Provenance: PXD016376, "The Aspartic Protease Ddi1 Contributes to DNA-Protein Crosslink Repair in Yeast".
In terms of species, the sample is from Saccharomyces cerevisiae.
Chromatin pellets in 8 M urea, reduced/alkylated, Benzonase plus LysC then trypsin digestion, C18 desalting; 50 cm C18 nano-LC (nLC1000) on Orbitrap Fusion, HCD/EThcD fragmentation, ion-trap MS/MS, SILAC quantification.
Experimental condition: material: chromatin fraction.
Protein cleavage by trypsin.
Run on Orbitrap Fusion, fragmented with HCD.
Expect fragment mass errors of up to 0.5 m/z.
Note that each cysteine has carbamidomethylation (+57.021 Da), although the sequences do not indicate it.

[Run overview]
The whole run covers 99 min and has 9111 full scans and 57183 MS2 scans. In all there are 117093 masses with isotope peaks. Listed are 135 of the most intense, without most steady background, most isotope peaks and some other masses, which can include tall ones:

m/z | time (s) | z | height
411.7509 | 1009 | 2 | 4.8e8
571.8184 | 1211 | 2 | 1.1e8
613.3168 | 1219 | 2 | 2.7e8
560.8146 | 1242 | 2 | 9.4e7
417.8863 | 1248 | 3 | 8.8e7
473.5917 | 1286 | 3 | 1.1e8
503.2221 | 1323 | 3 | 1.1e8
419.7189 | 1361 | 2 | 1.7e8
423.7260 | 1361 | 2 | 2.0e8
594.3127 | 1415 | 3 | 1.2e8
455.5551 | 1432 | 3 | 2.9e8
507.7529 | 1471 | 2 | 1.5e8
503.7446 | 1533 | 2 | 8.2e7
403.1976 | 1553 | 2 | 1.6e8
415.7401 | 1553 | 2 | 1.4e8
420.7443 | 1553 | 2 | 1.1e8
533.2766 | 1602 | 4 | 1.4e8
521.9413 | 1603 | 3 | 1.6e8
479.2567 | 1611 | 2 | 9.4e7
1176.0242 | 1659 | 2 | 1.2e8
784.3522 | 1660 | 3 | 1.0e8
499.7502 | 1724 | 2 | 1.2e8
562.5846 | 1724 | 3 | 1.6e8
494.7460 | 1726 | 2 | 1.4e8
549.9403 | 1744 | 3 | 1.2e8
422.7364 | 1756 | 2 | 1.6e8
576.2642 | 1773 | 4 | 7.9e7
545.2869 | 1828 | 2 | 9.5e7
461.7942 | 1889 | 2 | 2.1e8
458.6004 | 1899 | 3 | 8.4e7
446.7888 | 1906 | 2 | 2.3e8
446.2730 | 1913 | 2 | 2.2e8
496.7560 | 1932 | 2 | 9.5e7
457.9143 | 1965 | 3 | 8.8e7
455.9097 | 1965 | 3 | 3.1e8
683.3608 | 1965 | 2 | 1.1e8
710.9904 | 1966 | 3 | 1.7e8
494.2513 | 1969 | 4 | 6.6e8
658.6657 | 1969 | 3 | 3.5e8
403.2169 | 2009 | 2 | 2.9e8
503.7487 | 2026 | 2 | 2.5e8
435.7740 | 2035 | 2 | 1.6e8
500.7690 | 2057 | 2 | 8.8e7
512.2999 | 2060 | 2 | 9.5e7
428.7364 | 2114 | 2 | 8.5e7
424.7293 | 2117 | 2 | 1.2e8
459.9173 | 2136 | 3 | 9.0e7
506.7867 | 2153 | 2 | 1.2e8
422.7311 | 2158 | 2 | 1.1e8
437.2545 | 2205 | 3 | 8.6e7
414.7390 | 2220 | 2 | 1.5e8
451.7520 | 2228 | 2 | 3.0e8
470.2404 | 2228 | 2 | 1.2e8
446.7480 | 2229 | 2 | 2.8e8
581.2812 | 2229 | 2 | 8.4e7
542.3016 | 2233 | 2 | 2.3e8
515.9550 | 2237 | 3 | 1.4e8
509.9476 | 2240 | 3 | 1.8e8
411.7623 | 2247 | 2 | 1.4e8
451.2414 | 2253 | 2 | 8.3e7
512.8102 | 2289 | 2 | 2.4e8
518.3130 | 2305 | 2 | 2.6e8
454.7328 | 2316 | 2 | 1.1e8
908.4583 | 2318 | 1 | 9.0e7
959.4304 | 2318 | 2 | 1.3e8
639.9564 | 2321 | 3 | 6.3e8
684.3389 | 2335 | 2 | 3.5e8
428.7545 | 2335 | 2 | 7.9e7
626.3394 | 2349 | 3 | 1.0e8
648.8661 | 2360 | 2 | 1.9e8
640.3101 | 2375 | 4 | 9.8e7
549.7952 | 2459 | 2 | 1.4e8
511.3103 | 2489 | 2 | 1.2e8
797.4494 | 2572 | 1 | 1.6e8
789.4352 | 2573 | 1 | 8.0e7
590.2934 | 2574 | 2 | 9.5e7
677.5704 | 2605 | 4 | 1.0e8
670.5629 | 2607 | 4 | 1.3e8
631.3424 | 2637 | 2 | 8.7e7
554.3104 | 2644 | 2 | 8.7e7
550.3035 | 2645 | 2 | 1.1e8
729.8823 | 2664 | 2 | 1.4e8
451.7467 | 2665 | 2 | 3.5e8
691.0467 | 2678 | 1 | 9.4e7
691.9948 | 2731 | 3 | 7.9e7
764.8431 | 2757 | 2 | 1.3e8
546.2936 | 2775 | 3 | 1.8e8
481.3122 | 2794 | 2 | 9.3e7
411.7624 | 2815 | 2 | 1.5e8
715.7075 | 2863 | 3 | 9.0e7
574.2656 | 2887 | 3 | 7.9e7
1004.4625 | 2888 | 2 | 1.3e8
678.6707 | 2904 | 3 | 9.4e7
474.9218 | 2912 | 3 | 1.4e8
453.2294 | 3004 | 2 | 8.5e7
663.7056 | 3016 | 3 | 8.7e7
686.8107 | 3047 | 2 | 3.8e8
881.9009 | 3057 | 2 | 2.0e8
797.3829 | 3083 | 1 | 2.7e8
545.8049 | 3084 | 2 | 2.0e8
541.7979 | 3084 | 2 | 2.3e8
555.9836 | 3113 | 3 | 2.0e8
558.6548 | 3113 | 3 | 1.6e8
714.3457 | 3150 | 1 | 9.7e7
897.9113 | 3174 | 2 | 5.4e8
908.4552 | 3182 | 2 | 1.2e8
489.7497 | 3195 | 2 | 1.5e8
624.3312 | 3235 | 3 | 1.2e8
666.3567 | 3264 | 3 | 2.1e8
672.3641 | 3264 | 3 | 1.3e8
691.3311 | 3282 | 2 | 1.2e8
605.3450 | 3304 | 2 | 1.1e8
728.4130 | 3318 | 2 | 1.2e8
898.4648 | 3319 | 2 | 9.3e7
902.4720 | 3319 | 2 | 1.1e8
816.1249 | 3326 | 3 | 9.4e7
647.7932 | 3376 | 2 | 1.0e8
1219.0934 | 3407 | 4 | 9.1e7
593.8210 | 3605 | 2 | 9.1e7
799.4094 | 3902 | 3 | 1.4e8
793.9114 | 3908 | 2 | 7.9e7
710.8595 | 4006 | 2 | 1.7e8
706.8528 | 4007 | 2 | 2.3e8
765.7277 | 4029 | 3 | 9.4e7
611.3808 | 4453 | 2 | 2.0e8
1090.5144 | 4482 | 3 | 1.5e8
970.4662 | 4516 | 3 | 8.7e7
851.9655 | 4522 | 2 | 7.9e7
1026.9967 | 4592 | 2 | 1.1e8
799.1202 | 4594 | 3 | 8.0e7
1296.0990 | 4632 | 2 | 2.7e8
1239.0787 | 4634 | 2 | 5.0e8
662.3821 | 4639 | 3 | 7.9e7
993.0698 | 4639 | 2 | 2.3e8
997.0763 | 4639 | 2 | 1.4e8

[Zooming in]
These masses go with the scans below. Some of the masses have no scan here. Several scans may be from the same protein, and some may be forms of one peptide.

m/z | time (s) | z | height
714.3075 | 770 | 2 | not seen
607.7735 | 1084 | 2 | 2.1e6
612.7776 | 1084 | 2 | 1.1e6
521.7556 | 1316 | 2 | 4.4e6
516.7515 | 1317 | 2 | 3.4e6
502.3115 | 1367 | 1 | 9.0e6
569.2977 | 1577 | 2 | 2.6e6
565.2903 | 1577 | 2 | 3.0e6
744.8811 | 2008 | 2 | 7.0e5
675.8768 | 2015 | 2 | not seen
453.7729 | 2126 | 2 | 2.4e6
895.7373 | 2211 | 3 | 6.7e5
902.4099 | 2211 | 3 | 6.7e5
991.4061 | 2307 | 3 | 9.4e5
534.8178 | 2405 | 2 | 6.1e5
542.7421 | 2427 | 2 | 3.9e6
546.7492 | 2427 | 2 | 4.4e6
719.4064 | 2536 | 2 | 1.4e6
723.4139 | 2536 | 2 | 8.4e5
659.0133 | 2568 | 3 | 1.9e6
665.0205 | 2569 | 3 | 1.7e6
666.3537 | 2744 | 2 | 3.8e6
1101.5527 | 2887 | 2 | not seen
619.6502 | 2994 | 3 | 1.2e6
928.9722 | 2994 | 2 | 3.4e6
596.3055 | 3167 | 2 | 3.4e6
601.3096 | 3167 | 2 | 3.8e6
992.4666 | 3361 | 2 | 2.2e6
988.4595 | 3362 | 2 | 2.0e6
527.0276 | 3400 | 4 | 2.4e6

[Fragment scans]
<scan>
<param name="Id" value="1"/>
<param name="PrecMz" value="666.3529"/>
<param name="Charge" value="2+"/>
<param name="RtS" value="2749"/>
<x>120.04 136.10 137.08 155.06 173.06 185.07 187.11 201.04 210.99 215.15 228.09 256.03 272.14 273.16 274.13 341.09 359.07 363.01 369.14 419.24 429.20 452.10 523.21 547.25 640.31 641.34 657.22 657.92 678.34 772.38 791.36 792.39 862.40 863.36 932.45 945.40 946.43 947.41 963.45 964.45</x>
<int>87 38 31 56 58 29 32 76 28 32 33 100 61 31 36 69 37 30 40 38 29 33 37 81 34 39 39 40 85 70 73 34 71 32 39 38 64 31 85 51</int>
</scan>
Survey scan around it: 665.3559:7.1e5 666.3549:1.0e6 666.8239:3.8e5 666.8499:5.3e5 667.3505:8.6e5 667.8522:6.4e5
Matches:
* PGTLTALMGASGAGK: very strong, 99%
Assigned peaks: 155.06 [b2], 228.09 [a3], 256.03 [b3], 274.13 [y7²⁺], 369.14 [b4], 419.24 [y5], 523.21 [b6-H2O], 547.25 [y7], 657.22 [precursor-H2O²⁺], 678.34 [y8], 791.36 [y9], 792.39 [y9+i], 862.40 [y10], 863.36 [y10+i], 963.45 [y11], 964.45 [y11+i]

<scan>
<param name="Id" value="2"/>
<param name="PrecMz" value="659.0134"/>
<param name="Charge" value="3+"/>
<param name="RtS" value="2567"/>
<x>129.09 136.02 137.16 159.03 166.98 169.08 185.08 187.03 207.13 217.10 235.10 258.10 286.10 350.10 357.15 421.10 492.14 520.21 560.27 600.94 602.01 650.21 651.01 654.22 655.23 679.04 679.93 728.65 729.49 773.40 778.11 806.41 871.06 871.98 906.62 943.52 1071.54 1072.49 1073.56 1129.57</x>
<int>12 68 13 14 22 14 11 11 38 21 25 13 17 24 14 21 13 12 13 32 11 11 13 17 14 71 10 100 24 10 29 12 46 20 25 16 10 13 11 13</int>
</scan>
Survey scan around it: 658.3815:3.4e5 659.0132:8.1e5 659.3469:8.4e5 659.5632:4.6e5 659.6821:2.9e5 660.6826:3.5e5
Matches:
* YADAVVGVAGEGLNVEQRK: very strong, 99%
Assigned peaks: 129.09 [y1-H2O], 136.02 [immonium Y], 207.13 [a2], 217.10 [b2-H2O], 235.10 [b2], 286.10 [y2-NH3], 350.10 [b3], 421.10 [b4], 520.21 [b5], 560.27 [y4], 600.94 [y11²⁺], 679.04 [y13²⁺], 728.65 [y14²⁺], 773.40 [y6], 778.11 [y15²⁺], 871.06 [y17²⁺], 906.62 [y18²⁺], 943.52 [y8], 1072.49 [y9], 1073.56 [y9+i], 1129.57 [y10]

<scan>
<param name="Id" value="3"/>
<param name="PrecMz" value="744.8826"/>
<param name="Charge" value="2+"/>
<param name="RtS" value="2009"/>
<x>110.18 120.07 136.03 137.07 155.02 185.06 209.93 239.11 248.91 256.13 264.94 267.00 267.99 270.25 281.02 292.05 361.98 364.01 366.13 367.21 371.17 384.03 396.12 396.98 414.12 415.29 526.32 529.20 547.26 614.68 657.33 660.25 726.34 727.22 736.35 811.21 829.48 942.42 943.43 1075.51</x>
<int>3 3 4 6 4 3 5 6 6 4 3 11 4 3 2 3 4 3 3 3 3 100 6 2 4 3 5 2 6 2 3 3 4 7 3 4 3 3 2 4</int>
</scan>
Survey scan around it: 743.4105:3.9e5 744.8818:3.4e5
Matches:
* HEFSQSIIYQTK[Label:13C(6)15N(2)]: very strong, 99%
Assigned peaks: 120.07 [immonium F], 136.03 [immonium Y], 137.07 [y1-H2O], 155.02 [y1], 256.13 [y2], 267.00 [b2], 366.13 [y3-H2O], 367.21 [y3-NH3], 384.03 [y3], 396.12 [b3-H2O], 414.12 [b3], 547.26 [y4], 660.25 [y5], 942.42 [b8], 943.43 [b8+i], 1075.51 [y9]

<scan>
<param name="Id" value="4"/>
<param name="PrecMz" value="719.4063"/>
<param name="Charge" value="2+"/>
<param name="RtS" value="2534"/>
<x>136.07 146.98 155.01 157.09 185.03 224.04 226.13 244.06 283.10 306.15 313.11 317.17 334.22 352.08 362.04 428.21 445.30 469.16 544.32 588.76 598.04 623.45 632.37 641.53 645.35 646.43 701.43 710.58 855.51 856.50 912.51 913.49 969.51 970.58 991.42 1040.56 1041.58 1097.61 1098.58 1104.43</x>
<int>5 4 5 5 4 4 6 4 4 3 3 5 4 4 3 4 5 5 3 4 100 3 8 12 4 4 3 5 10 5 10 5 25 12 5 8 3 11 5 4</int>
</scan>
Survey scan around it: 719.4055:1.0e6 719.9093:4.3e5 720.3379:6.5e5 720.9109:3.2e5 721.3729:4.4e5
Matches:
* VGSPGAGGPLTVQGLK: very strong, 99%
Assigned peaks: 146.98 [y1], 157.09 [b2], 226.13 [b3-H2O], 244.06 [b3], 313.11 [a4], 317.17 [y3], 445.30 [y4], 469.16 [b6], 544.32 [y5], 598.04 [y13²⁺], 632.37 [y14-H2O²⁺], 641.53 [y14²⁺], 645.35 [y6], 855.51 [y8], 856.50 [y8+i], 912.51 [y9], 913.49 [y9+i], 969.51 [y10], 970.58 [y10+i], 1040.56 [y11], 1041.58 [y11+i], 1097.61 [y12], 1098.58 [y12+i]

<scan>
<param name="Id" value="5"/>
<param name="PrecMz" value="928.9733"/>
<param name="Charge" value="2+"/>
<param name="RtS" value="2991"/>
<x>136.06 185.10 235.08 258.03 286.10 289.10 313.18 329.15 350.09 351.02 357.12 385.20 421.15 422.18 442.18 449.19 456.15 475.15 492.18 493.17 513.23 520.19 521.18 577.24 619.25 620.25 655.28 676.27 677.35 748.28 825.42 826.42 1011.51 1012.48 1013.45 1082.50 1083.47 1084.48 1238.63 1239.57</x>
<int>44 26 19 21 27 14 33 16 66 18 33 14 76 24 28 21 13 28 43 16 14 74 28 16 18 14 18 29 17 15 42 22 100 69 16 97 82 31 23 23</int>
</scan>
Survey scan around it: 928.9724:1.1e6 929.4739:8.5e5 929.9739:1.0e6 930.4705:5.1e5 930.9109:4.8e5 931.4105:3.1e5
Compared with scan 2, this peptide measures about 118.09 Da lighter. The peaks in common include scan 2's b2, b3, b4 and b5. Shifted by that mass: that scan's y4 to 442.18 (y3 here), y6 to 655.28 (y5 here), y8 to 825.42 (y7 here), y10 to 1011.51 (y9 here).
Matches:
* YADAVVGVAGEGLNVEQR[Label:13C(6)15N(4)]: very strong, 99%
Assigned peaks: 185.10 [y1], 235.08 [b2], 313.18 [y2], 350.09 [b3], 351.02 [b3+i], 421.15 [b4], 422.18 [b4+i], 442.18 [y3], 492.18 [a5], 520.19 [b5], 521.18 [b5+i], 619.25 [b6], 655.28 [y5], 676.27 [b7], 677.35 [b7+i], 825.42 [y7], 826.42 [y7+i], 1011.51 [y9], 1012.48 [y9+i], 1082.50 [y10], 1083.47 [y10+i], 1238.63 [y12]

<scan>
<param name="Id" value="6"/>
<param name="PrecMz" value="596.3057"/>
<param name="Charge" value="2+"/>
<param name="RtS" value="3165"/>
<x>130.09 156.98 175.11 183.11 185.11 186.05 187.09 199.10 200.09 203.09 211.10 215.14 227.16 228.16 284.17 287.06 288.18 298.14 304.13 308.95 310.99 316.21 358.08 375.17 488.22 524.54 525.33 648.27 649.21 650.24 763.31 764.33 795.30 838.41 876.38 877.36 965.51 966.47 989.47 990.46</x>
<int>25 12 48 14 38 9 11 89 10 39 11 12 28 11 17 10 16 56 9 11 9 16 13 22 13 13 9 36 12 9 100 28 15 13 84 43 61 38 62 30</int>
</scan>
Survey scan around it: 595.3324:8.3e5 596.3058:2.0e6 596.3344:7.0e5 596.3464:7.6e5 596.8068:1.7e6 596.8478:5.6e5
Matches:
* TTLLDCLAER: very strong, 99%
Assigned peaks: 156.98 [y1-H2O], 175.11 [y1 or a2], 185.11 [b2-H2O], 203.09 [b2], 287.06 [y2-NH3], 288.18 [a3], 298.14 [b3-H2O], 304.13 [y2], 316.21 [b3], 358.08 [y3-NH3], 375.17 [y3], 488.22 [y4], 648.27 [y5], 649.21 [y5+i], 763.31 [y6], 764.33 [y6+i], 876.38 [y7], 877.36 [y7+i], 989.47 [y8], 990.46 [y8+i]

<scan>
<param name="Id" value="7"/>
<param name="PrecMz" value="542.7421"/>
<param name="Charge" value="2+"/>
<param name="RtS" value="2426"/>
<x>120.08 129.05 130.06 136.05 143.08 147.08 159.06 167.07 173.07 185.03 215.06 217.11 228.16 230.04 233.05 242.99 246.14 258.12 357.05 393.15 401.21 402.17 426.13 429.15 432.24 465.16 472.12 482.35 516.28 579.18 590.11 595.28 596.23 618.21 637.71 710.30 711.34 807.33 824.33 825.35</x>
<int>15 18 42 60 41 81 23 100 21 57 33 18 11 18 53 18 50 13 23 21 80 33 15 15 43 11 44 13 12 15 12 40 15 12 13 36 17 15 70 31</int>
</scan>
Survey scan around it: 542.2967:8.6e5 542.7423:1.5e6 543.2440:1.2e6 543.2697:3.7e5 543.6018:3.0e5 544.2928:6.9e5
Matches:
* EMNDYWVK: very strong, 99%
Assigned peaks: 129.05 [y1-H2O], 136.05 [immonium Y], 147.08 [y1], 159.06 [immonium W], 228.16 [y2-H2O], 233.05 [a2], 242.99 [b2-H2O], 246.14 [y2], 357.05 [b3-H2O], 432.24 [y3], 472.12 [b4-H2O], 595.28 [y4], 596.23 [y4+i], 710.30 [y5], 711.34 [y5+i], 807.33 [y6-NH3], 824.33 [y6], 825.35 [y6+i]

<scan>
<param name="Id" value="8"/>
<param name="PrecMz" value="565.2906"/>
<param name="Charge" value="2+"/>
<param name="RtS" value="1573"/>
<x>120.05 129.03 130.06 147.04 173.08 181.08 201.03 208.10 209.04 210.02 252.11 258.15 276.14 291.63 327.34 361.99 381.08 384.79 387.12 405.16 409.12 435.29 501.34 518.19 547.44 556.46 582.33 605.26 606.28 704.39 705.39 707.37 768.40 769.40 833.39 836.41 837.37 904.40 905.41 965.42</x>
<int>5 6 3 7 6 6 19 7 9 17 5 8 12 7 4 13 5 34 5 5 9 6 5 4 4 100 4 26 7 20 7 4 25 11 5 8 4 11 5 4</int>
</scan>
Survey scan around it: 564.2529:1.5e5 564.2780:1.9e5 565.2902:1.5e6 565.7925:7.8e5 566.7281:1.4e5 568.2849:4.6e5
Matches:
* QPAEVSIEEK: very strong, 99%
Assigned peaks: 129.03 [y1-H2O], 147.04 [y1], 208.10 [b2-H2O], 209.04 [b2-NH3], 258.15 [y2-H2O], 276.14 [y2], 387.12 [y3-H2O], 405.16 [y3], 409.12 [b4-NH3], 518.19 [y4], 556.46 [precursor-H2O²⁺], 605.26 [y5], 606.28 [y5+i], 704.39 [y6], 705.39 [y6+i], 707.37 [b7-H2O], 833.39 [y7], 836.41 [b8-H2O], 904.40 [y8], 905.41 [y8+i], 965.42 [b9-H2O]

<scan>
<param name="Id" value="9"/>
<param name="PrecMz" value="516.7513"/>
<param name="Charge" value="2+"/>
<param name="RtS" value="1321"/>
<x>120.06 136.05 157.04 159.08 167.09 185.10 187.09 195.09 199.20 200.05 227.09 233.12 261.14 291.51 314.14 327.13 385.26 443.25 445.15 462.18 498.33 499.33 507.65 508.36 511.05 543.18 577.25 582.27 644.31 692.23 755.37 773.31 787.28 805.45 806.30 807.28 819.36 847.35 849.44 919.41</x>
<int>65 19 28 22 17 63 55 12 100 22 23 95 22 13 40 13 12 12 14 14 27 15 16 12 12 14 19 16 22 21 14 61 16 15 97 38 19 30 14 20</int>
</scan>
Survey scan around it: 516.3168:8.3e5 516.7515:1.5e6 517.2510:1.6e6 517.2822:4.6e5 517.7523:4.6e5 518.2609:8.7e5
Matches:
* LLNDDEASR: very strong, 99%
Assigned peaks: 157.04 [y1-H2O], 199.20 [a2], 227.09 [b2], 445.15 [y4-NH3], 462.18 [y4], 507.65 [precursor-H2O²⁺], 577.25 [y5], 692.23 [y6], 806.30 [y7], 807.28 [y7+i], 919.41 [y8]

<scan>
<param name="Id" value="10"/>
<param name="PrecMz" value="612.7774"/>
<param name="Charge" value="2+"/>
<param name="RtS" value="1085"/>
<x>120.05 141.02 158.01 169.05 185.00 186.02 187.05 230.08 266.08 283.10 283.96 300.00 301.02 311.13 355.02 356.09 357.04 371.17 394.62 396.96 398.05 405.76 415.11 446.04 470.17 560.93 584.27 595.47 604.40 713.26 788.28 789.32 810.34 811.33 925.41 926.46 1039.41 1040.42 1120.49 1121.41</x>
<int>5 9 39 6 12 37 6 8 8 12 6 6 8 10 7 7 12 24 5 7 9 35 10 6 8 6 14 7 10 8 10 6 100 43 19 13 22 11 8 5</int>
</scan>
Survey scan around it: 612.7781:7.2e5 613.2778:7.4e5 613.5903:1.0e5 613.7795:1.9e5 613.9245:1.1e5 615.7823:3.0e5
Matches:
* NANDPENVGER[Label:13C(6)15N(4)]: very strong, 99%
Assigned peaks: 158.01 [a2], 169.05 [b2-NH3], 185.00 [y1], 186.02 [b2], 283.10 [b3-NH3], 300.00 [b3], 357.04 [y6²⁺], 371.17 [y3], 398.05 [b4-NH3], 405.76 [y7²⁺], 415.11 [b4], 470.17 [y4], 584.27 [y5], 713.26 [y6], 810.34 [y7], 811.33 [y7+i], 925.41 [y8], 926.46 [y8+i], 1039.41 [y9], 1040.42 [b10]

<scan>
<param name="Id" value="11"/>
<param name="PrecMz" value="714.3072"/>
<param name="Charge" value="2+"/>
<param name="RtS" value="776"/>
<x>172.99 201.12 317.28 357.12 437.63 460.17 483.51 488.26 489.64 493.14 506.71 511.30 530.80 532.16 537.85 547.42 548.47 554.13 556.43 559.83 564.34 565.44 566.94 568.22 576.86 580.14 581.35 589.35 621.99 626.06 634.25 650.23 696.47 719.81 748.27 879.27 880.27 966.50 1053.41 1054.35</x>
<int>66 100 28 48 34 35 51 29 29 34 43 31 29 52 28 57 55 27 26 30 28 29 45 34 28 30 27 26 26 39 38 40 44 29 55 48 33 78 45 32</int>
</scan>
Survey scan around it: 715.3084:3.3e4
Matches:
* AESSSSMNSTEAAR: very strong, 99%
Assigned peaks: 172.99 [a2], 201.12 [b2], 317.28 [y3], 357.12 [b4-H2O], 547.42 [y5], 634.25 [y6], 748.27 [y7], 879.27 [y8], 880.27 [y8+i], 966.50 [y9], 1053.41 [y10], 1054.35 [y10+i]

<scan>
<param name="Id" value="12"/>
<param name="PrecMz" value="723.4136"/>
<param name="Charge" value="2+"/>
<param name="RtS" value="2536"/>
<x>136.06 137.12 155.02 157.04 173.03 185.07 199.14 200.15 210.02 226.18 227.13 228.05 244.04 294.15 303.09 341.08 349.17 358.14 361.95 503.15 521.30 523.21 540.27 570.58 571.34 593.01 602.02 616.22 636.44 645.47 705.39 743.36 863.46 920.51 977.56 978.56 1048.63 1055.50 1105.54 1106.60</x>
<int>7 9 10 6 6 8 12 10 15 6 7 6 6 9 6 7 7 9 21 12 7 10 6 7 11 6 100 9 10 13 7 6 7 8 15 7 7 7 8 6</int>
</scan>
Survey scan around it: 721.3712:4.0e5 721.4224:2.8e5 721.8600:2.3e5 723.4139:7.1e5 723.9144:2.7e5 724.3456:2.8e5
Against scan 4, the neutral mass is about 8.01 Da heavier. The peaks in common include scan 4's b2 and b3. Moved by the same mass: scan 4's y1 to 155.02, y8 to 863.46, y9 to 920.51, y10 to 977.56, y11 to 1048.63.
Matches:
* VGSPGAGGPLTVQGLK[Label:13C(6)15N(2)]: very strong, 99%
Assigned peaks: 137.12 [y1-H2O], 155.02 [y1], 157.04 [b2], 226.18 [b3-H2O], 244.04 [b3], 341.08 [b4], 602.02 [y13²⁺], 636.44 [y14-H2O²⁺ or y6-NH3], 645.47 [y14²⁺], 863.46 [y8], 920.51 [y9], 977.56 [y10], 978.56 [y10+i], 1048.63 [y11], 1105.54 [y12], 1106.60 [y12+i]

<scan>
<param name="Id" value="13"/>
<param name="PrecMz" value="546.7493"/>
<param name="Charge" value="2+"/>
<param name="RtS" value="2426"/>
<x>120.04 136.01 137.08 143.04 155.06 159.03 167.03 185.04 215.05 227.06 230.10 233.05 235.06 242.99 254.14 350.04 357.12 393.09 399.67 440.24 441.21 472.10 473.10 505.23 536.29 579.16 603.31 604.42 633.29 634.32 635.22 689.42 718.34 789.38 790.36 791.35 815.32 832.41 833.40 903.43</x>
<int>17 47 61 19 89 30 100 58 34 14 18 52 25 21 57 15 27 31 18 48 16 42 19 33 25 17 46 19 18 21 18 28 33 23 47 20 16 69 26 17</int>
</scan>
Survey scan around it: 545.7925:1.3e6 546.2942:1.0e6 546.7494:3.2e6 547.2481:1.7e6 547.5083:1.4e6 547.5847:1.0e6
Against scan 7, the neutral mass is about 8.01 Da heavier. Shifted by that mass: that scan's y1 to 155.06, y2 to 254.14, y3 to 440.24, y4 to 603.31, y5 to 718.34.
Matches:
* EMNDYWVK[Label:13C(6)15N(2)]: very strong, 99%
Assigned peaks: 136.01 [immonium Y], 137.08 [y1-H2O], 155.06 [y1], 159.03 [immonium W], 233.05 [a2], 242.99 [b2-H2O], 254.14 [y2], 357.12 [b3-H2O], 440.24 [y3], 441.21 [y3+i], 472.10 [b4-H2O], 603.31 [y4], 604.42 [y4+i], 718.34 [y5], 815.32 [y6-NH3], 832.41 [y6], 833.40 [y6+i]

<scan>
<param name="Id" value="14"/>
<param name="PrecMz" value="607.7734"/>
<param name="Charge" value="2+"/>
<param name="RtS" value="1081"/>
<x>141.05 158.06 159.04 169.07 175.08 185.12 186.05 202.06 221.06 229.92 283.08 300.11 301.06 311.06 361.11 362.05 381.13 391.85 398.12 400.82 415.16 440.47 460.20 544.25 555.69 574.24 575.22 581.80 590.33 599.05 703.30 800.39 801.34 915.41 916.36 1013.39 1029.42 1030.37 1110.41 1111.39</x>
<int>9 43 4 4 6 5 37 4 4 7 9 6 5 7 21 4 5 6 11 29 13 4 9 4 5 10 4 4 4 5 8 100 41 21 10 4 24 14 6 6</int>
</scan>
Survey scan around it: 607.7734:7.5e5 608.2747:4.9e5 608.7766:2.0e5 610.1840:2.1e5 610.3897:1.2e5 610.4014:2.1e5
Against scan 10, this peptide measures about 10.01 Da lighter. Shared peaks include scan 10's b2, b3 and b4. Shifted by that mass: that scan's y1 to 175.08, y3 to 361.11, y4 to 460.20, y5 to 574.24, y6 to 703.30.
Matches:
* NANDPENVGER: very strong, 99%
Assigned peaks: 158.06 [a2], 169.07 [b2-NH3], 175.08 [y1], 186.05 [b2], 283.08 [b3-NH3], 300.11 [b3], 361.11 [y3], 362.05 [y3+i], 391.85 [y7-H2O²⁺], 398.12 [b4-NH3], 400.82 [y7²⁺], 415.16 [b4], 460.20 [y4], 574.24 [y5], 575.22 [y5+i], 703.30 [y6], 800.39 [y7], 801.34 [y7+i], 915.41 [y8], 916.36 [y8+i], 1029.42 [y9], 1030.37 [y9+i]

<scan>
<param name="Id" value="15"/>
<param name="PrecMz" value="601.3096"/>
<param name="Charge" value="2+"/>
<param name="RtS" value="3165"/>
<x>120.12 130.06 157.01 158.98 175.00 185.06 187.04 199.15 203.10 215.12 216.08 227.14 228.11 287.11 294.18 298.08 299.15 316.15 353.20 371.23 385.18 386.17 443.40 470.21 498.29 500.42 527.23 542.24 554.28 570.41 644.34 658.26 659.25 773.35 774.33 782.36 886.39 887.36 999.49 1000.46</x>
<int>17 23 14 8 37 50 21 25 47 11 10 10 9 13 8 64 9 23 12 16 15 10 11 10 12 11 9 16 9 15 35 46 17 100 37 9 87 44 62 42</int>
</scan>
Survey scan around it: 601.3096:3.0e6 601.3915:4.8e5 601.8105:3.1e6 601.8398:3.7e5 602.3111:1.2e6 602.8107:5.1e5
Compared with scan 6, the neutral mass is about 10.01 Da heavier. Recurring here: scan 6's b2 and b3. Shifted by that mass: scan 6's y3 to 385.18, y4 to 498.29, y5 to 658.26, y6 to 773.35, y7 to 886.39.
Matches:
* TTLLDCLAER[Label:13C(6)15N(4)]: very strong, 99%
Assigned peaks: 175.00 [a2], 185.06 [y1], 203.10 [b2], 298.08 [b3-H2O], 316.15 [b3], 385.18 [y3], 498.29 [y4], 500.42 [y8²⁺], 658.26 [y5], 659.25 [y5+i], 773.35 [y6], 774.33 [y6+i], 886.39 [y7], 887.36 [y7+i], 999.49 [y8], 1000.46 [y8+i]

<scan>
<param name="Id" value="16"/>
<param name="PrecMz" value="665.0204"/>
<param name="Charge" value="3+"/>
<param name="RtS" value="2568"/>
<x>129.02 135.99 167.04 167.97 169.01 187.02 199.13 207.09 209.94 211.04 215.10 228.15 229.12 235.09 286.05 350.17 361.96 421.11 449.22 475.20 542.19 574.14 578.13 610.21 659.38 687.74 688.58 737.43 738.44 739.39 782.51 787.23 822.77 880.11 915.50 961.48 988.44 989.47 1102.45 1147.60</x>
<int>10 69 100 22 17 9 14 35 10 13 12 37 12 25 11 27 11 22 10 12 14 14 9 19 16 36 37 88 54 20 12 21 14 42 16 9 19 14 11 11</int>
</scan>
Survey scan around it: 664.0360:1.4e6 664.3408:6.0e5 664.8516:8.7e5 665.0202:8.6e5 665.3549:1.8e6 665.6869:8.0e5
Against scan 2, the neutral mass is about 18.02 Da heavier. Shared peaks include that scan's b2, b3 and b4. Shifted by that mass, divided by the ion's charge: scan 2's y4 to 578.13, y8 to 961.48, y10 to 1147.60, y11²⁺ to 610.21, y13²⁺ to 687.74.
Matches:
* YADAVVGVAGEGLNVEQR[Label:13C(6)15N(4)]K[Label:13C(6)15N(2)]: very strong, 99%
Assigned peaks: 135.99 [immonium Y], 207.09 [a2], 235.09 [b2], 350.17 [b3], 421.11 [b4], 449.22 [y3], 574.14 [y10²⁺], 578.13 [y4], 610.21 [y11²⁺], 687.74 [y13²⁺], 737.43 [y14²⁺], 787.23 [y15²⁺], 822.77 [y16²⁺], 880.11 [y17²⁺], 915.50 [y18²⁺], 961.48 [y8], 1147.60 [y10]

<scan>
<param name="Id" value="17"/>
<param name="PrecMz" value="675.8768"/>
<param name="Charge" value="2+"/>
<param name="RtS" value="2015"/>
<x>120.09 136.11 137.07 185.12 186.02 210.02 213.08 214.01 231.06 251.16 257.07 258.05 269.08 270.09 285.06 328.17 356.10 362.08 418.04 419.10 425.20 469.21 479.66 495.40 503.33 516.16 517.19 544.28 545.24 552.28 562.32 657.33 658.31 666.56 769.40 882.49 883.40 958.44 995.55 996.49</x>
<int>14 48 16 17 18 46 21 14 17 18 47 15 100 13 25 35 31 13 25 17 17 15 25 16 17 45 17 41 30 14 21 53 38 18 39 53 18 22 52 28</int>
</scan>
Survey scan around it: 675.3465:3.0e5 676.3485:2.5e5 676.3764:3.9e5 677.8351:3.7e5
Matches:
* AANVLITNEGNVK[Label:13C(6)15N(2)]: strong, 90%
Assigned peaks: 257.07 [b3], 328.17 [a4], 356.10 [b4], 425.20 [y4], 469.21 [b5], 769.40 [y7], 882.49 [y8], 883.40 [y8+i], 995.55 [y9], 996.49 [y9+i]

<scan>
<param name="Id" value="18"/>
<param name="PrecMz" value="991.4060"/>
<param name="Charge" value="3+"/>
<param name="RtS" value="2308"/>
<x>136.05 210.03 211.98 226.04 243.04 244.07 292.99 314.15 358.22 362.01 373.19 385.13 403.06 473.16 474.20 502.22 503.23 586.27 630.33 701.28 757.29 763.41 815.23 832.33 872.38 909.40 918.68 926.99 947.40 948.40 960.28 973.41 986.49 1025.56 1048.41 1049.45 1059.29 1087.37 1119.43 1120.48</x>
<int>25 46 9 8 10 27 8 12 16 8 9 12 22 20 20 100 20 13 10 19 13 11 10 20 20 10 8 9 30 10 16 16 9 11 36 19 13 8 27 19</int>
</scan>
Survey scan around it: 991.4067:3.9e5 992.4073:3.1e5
Matches:
* RESEPGTDTNNDEDYEATDMDIDNPK with an M+1 precursor: very strong, 99%
Assigned peaks: 136.05 [immonium Y], 226.04 [y2-H2O], 244.07 [y2], 358.22 [y3], 373.19 [b3], 473.16 [y4], 474.20 [a4 or y8²⁺], 502.22 [b4], 503.23 [b4+i], 586.27 [y5], 701.28 [y6], 757.29 [b7], 815.23 [y7-NH3], 832.33 [y7], 872.38 [b8], 918.68 [b16-NH3²⁺], 926.99 [b16²⁺], 947.40 [y8], 948.40 [y8+i], 973.41 [b9], 1048.41 [y9], 1049.45 [y9+i], 1087.37 [b10], 1119.43 [y10], 1120.48 [y10+i]

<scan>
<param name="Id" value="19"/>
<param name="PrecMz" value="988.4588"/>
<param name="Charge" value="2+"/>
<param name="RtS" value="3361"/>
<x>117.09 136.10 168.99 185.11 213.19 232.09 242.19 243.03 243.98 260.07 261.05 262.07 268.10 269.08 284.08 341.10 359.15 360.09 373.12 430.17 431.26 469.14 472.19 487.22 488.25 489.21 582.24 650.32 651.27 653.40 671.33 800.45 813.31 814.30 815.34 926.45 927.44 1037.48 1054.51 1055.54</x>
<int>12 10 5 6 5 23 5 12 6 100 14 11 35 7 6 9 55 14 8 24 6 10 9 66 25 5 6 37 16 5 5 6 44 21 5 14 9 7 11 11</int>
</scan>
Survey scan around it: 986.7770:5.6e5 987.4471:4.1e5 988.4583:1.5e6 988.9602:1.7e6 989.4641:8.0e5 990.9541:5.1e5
Matches:
* VCVLDDGYQIYYGPADK: very strong, 99%
Assigned peaks: 136.10 [immonium Y], 232.09 [a2], 242.19 [b2-H2O], 243.03 [b2-NH3], 260.07 [b2], 262.07 [y2], 341.10 [b3-H2O], 359.15 [b3], 360.09 [b3+i], 430.17 [y4], 431.26 [y4+i], 469.14 [y5-H2O], 472.19 [b4], 487.22 [y5], 488.25 [y5+i], 650.32 [y6], 651.27 [y6+i], 800.45 [y14-H2O²⁺], 813.31 [y7], 814.30 [y7+i], 926.45 [y8], 927.44 [y8+i], 1037.48 [y9-NH3], 1054.51 [y9]

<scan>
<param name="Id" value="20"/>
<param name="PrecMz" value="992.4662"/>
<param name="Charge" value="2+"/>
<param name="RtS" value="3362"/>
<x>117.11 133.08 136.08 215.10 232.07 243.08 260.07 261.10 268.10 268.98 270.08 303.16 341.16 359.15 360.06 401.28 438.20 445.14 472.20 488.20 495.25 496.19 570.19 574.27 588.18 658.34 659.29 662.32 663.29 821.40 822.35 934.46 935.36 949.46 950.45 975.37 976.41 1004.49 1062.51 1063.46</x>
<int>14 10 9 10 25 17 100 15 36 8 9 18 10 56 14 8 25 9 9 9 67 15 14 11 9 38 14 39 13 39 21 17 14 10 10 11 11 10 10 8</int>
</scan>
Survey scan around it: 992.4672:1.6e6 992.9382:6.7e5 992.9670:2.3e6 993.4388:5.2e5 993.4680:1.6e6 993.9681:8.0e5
Against scan 19, this peptide measures about 8.01 Da heavier. The peaks in common include that scan's b2, b3 and b4. Shifted by that mass: scan 19's y2 to 270.08, y4 to 438.20, y5 to 495.25, y6 to 658.34, y7 to 821.40.
Matches:
* VCVLDDGYQIYYGPADK[Label:13C(6)15N(2)]: very strong, 99%
Assigned peaks: 136.08 [immonium Y], 232.07 [a2], 243.08 [b2-NH3], 260.07 [b2], 270.08 [y2], 341.16 [y3 or b3-H2O], 359.15 [b3], 360.06 [b3+i], 438.20 [y4], 472.20 [b4], 495.25 [y5], 496.19 [y5+i], 658.34 [y6], 659.29 [y6+i], 821.40 [y7], 822.35 [y7+i], 934.46 [y8], 1062.51 [y9], 1063.46 [y9+i]

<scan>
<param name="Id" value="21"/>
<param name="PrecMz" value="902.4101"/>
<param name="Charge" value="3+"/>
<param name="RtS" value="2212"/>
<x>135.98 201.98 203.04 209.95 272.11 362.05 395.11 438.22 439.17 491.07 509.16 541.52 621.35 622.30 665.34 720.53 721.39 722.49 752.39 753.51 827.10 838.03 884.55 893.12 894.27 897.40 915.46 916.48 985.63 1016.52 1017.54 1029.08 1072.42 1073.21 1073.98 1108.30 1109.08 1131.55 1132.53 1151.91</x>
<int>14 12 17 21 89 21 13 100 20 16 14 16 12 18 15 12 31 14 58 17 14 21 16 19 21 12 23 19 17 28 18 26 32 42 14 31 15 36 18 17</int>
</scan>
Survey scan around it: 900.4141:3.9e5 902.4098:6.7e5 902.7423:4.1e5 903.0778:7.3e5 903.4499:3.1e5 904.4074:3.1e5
Matches:
* SDSNSASSNR[Label:13C(6)15N(4)]EQDSVDTYSNIPVGR[Label:13C(6)15N(4)]: very strong, 99%
Assigned peaks: 135.98 [immonium Y], 203.04 [b2], 272.11 [b3-H2O], 438.22 [y4], 439.17 [y4+i], 491.07 [b5], 509.16 [b10²⁺ or y9²⁺], 665.34 [y6], 752.39 [y7], 753.51 [y7+i], 897.40 [y8-H2O], 915.46 [y8], 985.63 [y17²⁺], 1016.52 [y9], 1017.54 [y9+i], 1029.08 [y18²⁺], 1072.42 [y19²⁺], 1108.30 [y20²⁺], 1131.55 [y10], 1132.53 [y10+i], 1151.91 [y21²⁺]

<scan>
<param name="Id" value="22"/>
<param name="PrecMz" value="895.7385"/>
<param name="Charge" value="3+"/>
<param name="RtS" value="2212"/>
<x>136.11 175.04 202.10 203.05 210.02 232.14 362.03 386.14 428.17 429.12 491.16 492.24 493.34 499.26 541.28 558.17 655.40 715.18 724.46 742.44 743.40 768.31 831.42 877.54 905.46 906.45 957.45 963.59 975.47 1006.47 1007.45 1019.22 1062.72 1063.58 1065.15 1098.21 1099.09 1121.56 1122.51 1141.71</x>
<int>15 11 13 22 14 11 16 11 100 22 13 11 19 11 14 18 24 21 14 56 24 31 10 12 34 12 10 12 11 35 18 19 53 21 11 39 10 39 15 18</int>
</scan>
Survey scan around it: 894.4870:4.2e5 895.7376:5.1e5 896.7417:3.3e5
Compared with scan 21, this peptide measures about 20.01 Da lighter. The peaks in common include scan 21's b2 and b5. Moved by the same mass, divided by the ion's charge: that scan's y17²⁺ to 975.47, y18²⁺ to 1019.22, y19²⁺ to 1062.72, y20²⁺ to 1098.21, y21²⁺ to 1141.71.
Matches:
* SDSNSASSNREQDSVDTYSNIPVGR: very strong, 99%
Assigned peaks: 136.11 [immonium Y], 175.04 [y1 or a2], 203.05 [b2], 232.14 [y2], 386.14 [b4-H2O], 428.17 [y4], 429.12 [y4+i], 491.16 [b5], 541.28 [y5], 655.40 [y6], 724.46 [b14-H2O²⁺ or y7-H2O], 742.44 [y7], 743.40 [y7+i], 831.42 [b16-H2O²⁺ or y15-H2O²⁺], 905.46 [y8], 906.45 [y8+i], 963.59 [b18-H2O²⁺], 975.47 [y17²⁺], 1006.47 [y9], 1007.45 [y9+i], 1019.22 [y18²⁺], 1062.72 [y19²⁺], 1098.21 [y20²⁺], 1121.56 [y10], 1122.51 [y10+i], 1141.71 [y21²⁺]

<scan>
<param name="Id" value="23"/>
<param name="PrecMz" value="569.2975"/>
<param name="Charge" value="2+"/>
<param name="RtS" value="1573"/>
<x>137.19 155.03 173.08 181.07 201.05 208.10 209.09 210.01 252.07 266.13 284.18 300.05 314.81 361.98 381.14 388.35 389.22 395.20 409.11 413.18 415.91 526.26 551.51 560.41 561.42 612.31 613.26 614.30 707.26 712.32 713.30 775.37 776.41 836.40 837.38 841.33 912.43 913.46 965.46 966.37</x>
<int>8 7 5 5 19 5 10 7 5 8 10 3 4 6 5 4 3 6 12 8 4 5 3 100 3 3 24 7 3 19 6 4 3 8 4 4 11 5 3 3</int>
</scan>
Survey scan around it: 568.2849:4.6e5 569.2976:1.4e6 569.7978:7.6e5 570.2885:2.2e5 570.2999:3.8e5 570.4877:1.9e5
Relative to scan 8, the neutral mass is about 8.01 Da heavier. Shifted by that mass: scan 8's y1 to 155.03, y2 to 284.18, y3 to 413.18, y4 to 526.26, y5 to 613.26.
Matches:
* QPAEVSIEEK[Label:13C(6)15N(2)]: very strong, 99%
Assigned peaks: 137.19 [y1-H2O], 155.03 [y1], 208.10 [b2-H2O], 209.09 [b2-NH3], 266.13 [y2-H2O], 284.18 [y2], 395.20 [y3-H2O], 409.11 [b4-NH3], 413.18 [y3], 526.26 [y4], 560.41 [precursor-H2O²⁺], 612.31 [b6], 613.26 [y5], 614.30 [y5+i], 707.26 [b7-H2O], 712.32 [y6], 713.30 [y6+i], 836.40 [b8-H2O], 841.33 [y7], 912.43 [y8], 913.46 [y8+i], 965.46 [b9-H2O]

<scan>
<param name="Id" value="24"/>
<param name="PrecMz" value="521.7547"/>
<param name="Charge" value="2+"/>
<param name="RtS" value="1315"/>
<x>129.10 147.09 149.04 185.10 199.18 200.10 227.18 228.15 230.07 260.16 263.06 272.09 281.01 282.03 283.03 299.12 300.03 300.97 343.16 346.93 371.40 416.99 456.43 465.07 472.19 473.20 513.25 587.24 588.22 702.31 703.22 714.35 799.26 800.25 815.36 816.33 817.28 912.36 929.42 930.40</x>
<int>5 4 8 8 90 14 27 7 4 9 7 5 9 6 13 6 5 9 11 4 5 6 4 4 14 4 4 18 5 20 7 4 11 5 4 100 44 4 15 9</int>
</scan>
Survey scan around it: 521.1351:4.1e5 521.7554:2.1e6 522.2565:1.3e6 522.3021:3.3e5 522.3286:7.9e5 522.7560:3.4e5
Against scan 9, the neutral mass is about 10.01 Da heavier. Shared peaks include that scan's b2. Shifted by that mass: scan 9's y4 to 472.19, y5 to 587.24, y6 to 702.31, y7 to 816.33, y8 to 929.42.
Matches:
* LLNDDEASR[Label:13C(6)15N(4)]: very strong, 99%
Assigned peaks: 185.10 [y1], 199.18 [a2], 227.18 [b2], 272.09 [y2], 343.16 [y3], 472.19 [y4], 473.20 [y4+i], 587.24 [y5], 588.22 [y5+i], 702.31 [y6], 703.22 [y6+i], 799.26 [y7-NH3], 800.25 [y7-NH3+i], 816.33 [y7], 817.28 [y7+i], 912.36 [y8-NH3], 929.42 [y8], 930.40 [y8+i]

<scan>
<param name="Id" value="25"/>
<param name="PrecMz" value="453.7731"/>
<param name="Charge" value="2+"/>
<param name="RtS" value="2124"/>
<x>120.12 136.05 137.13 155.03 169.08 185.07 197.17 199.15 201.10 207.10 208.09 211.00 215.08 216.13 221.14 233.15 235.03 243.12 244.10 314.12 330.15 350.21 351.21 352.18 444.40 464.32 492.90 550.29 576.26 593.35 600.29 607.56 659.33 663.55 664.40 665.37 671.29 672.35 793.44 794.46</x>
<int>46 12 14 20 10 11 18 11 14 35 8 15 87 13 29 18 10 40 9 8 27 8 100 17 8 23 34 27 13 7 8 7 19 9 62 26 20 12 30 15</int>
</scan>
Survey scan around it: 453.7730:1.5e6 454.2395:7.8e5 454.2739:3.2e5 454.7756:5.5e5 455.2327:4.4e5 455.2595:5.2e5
Matches:
* LEAEIPVK[Label:13C(6)15N(2)]: very strong, 99%
Assigned peaks: 137.13 [y1-H2O], 155.03 [y1], 215.08 [a2], 243.12 [b2], 314.12 [b3], 351.21 [y3], 352.18 [y3+i], 464.32 [y4], 593.35 [y5], 664.40 [y6], 665.37 [y6+i], 793.44 [y7], 794.46 [y7+i]

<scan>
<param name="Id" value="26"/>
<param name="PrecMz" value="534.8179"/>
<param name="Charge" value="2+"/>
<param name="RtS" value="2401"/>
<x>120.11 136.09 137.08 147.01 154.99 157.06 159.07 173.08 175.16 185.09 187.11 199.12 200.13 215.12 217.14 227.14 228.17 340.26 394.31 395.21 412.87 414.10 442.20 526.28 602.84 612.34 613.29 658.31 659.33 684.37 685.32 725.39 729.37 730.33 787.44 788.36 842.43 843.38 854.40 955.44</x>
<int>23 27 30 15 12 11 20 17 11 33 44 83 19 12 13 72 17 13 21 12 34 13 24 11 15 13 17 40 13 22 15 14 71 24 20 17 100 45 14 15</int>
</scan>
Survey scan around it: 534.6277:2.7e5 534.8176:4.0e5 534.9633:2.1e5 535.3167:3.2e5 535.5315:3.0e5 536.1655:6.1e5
Matches:
* ILIATDVASR[Label:13C(6)15N(4)]: very strong, 99%
Assigned peaks: 185.09 [y1], 199.12 [a2], 227.14 [b2], 340.26 [b3], 412.87 [y8-H2O²⁺], 442.20 [y4], 658.31 [y6], 659.33 [y6+i], 729.37 [y7], 730.33 [y7+i], 842.43 [y8], 843.38 [y8+i], 955.44 [y9]

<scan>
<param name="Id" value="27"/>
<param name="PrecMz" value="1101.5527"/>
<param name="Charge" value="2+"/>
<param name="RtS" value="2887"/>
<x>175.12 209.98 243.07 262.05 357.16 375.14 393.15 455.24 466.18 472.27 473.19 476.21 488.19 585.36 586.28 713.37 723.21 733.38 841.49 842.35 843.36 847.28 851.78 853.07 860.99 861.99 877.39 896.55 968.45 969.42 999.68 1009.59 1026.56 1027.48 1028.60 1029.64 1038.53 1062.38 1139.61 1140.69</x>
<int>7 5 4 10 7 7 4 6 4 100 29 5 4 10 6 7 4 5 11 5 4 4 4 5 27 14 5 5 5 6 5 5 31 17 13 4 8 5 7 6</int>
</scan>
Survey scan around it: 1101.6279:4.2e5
Matches:
* SSMSLENQNAIGQQQIPLSR with an M+1 precursor: very strong, 99%
Assigned peaks: 262.05 [y2], 357.16 [y3-H2O], 393.15 [b4], 455.24 [y4-NH3], 472.27 [y4], 473.19 [y4+i], 488.19 [b5-H2O], 585.36 [y5], 713.37 [y6], 841.49 [y7], 842.35 [y7+i], 877.39 [b8], 969.42 [y8], 1009.59 [y9-NH3], 1026.56 [y9], 1027.48 [y9+i], 1062.38 [b10], 1139.61 [y10], 1140.69 [y10+i]

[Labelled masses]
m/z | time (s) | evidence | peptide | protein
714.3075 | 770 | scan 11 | AESSSSMNSTEAAR | RSC2
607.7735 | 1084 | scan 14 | NANDPENVGER | PDR5
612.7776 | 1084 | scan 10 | NANDPENVGER[Label:13C(6)15N(4)] | PDR5
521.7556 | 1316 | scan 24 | LLNDDEASR[Label:13C(6)15N(4)] | PDR5
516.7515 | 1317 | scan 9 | LLNDDEASR | PDR5
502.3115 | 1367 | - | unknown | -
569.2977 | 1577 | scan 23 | QPAEVSIEEK[Label:13C(6)15N(2)] | PDR5
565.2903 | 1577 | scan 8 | QPAEVSIEEK | PDR5
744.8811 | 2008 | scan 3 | HEFSQSIIYQTK[Label:13C(6)15N(2)] | PDR5
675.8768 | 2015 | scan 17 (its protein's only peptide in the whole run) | AANVLITNEGNVK[Label:13C(6)15N(2)] | KIC1 (rests on one peptide)
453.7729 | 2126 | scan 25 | LEAEIPVK[Label:13C(6)15N(2)] | GPP2
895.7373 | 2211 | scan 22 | SDSNSASSNREQDSVDTYSNIPVGR | ASG1
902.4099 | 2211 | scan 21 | SDSNSASSNR[Label:13C(6)15N(4)]EQDSVDTYSNIPVGR[Label:13C(6)15N(4)] | ASG1
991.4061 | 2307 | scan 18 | RESEPGTDTNNDEDYEATDMDIDNPK with an M+1 precursor | RSC2
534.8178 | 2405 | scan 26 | ILIATDVASR[Label:13C(6)15N(4)] | DBP8
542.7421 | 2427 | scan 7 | EMNDYWVK | PDR5
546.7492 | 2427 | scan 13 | EMNDYWVK[Label:13C(6)15N(2)] | PDR5
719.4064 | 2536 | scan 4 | VGSPGAGGPLTVQGLK | RSC2
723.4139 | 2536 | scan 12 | VGSPGAGGPLTVQGLK[Label:13C(6)15N(2)] | RSC2
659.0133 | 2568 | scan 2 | YADAVVGVAGEGLNVEQRK | PDR5
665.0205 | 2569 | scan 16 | YADAVVGVAGEGLNVEQR[Label:13C(6)15N(4)]K[Label:13C(6)15N(2)] | PDR5
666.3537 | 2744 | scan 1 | PGTLTALMGASGAGK | PDR5 (or a close relative)
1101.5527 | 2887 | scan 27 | SSMSLENQNAIGQQQIPLSR with an M+1 precursor | RSC2
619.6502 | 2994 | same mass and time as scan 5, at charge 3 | YADAVVGVAGEGLNVEQR[Label:13C(6)15N(4)] | PDR5
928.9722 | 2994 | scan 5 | YADAVVGVAGEGLNVEQR[Label:13C(6)15N(4)] | PDR5
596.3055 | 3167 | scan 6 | TTLLDCLAER | PDR5 (or a close relative)
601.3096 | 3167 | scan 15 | TTLLDCLAER[Label:13C(6)15N(4)] | PDR5 (or a close relative)
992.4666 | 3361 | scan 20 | VCVLDDGYQIYYGPADK[Label:13C(6)15N(2)] | PDR5
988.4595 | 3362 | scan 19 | VCVLDDGYQIYYGPADK | PDR5
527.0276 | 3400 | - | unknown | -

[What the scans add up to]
- Scans 1, 2, 3, 5, 6, 7, 8, 9, 10, 13, 14, 15, 16, 19, 20, 23 and 24: 10 peptides of Pleiotropic ABC efflux transporter of multiple drugs (PDR5, P33302). These scans cover residues 380-396, 446-453, 468-476, 826-836, 897-921, 973-982, 998-1016 and 1178-1189 of its 1511 residues. 2 of the peptides could also come from a close relative.
- Scans 4, 11, 12, 18 and 27: 4 peptides of Chromatin structure-remodeling complex subunit RSC2 (RSC2, Q06488). These scans cover residues 164-177, 188-213 and 660-695 of its 889 residues.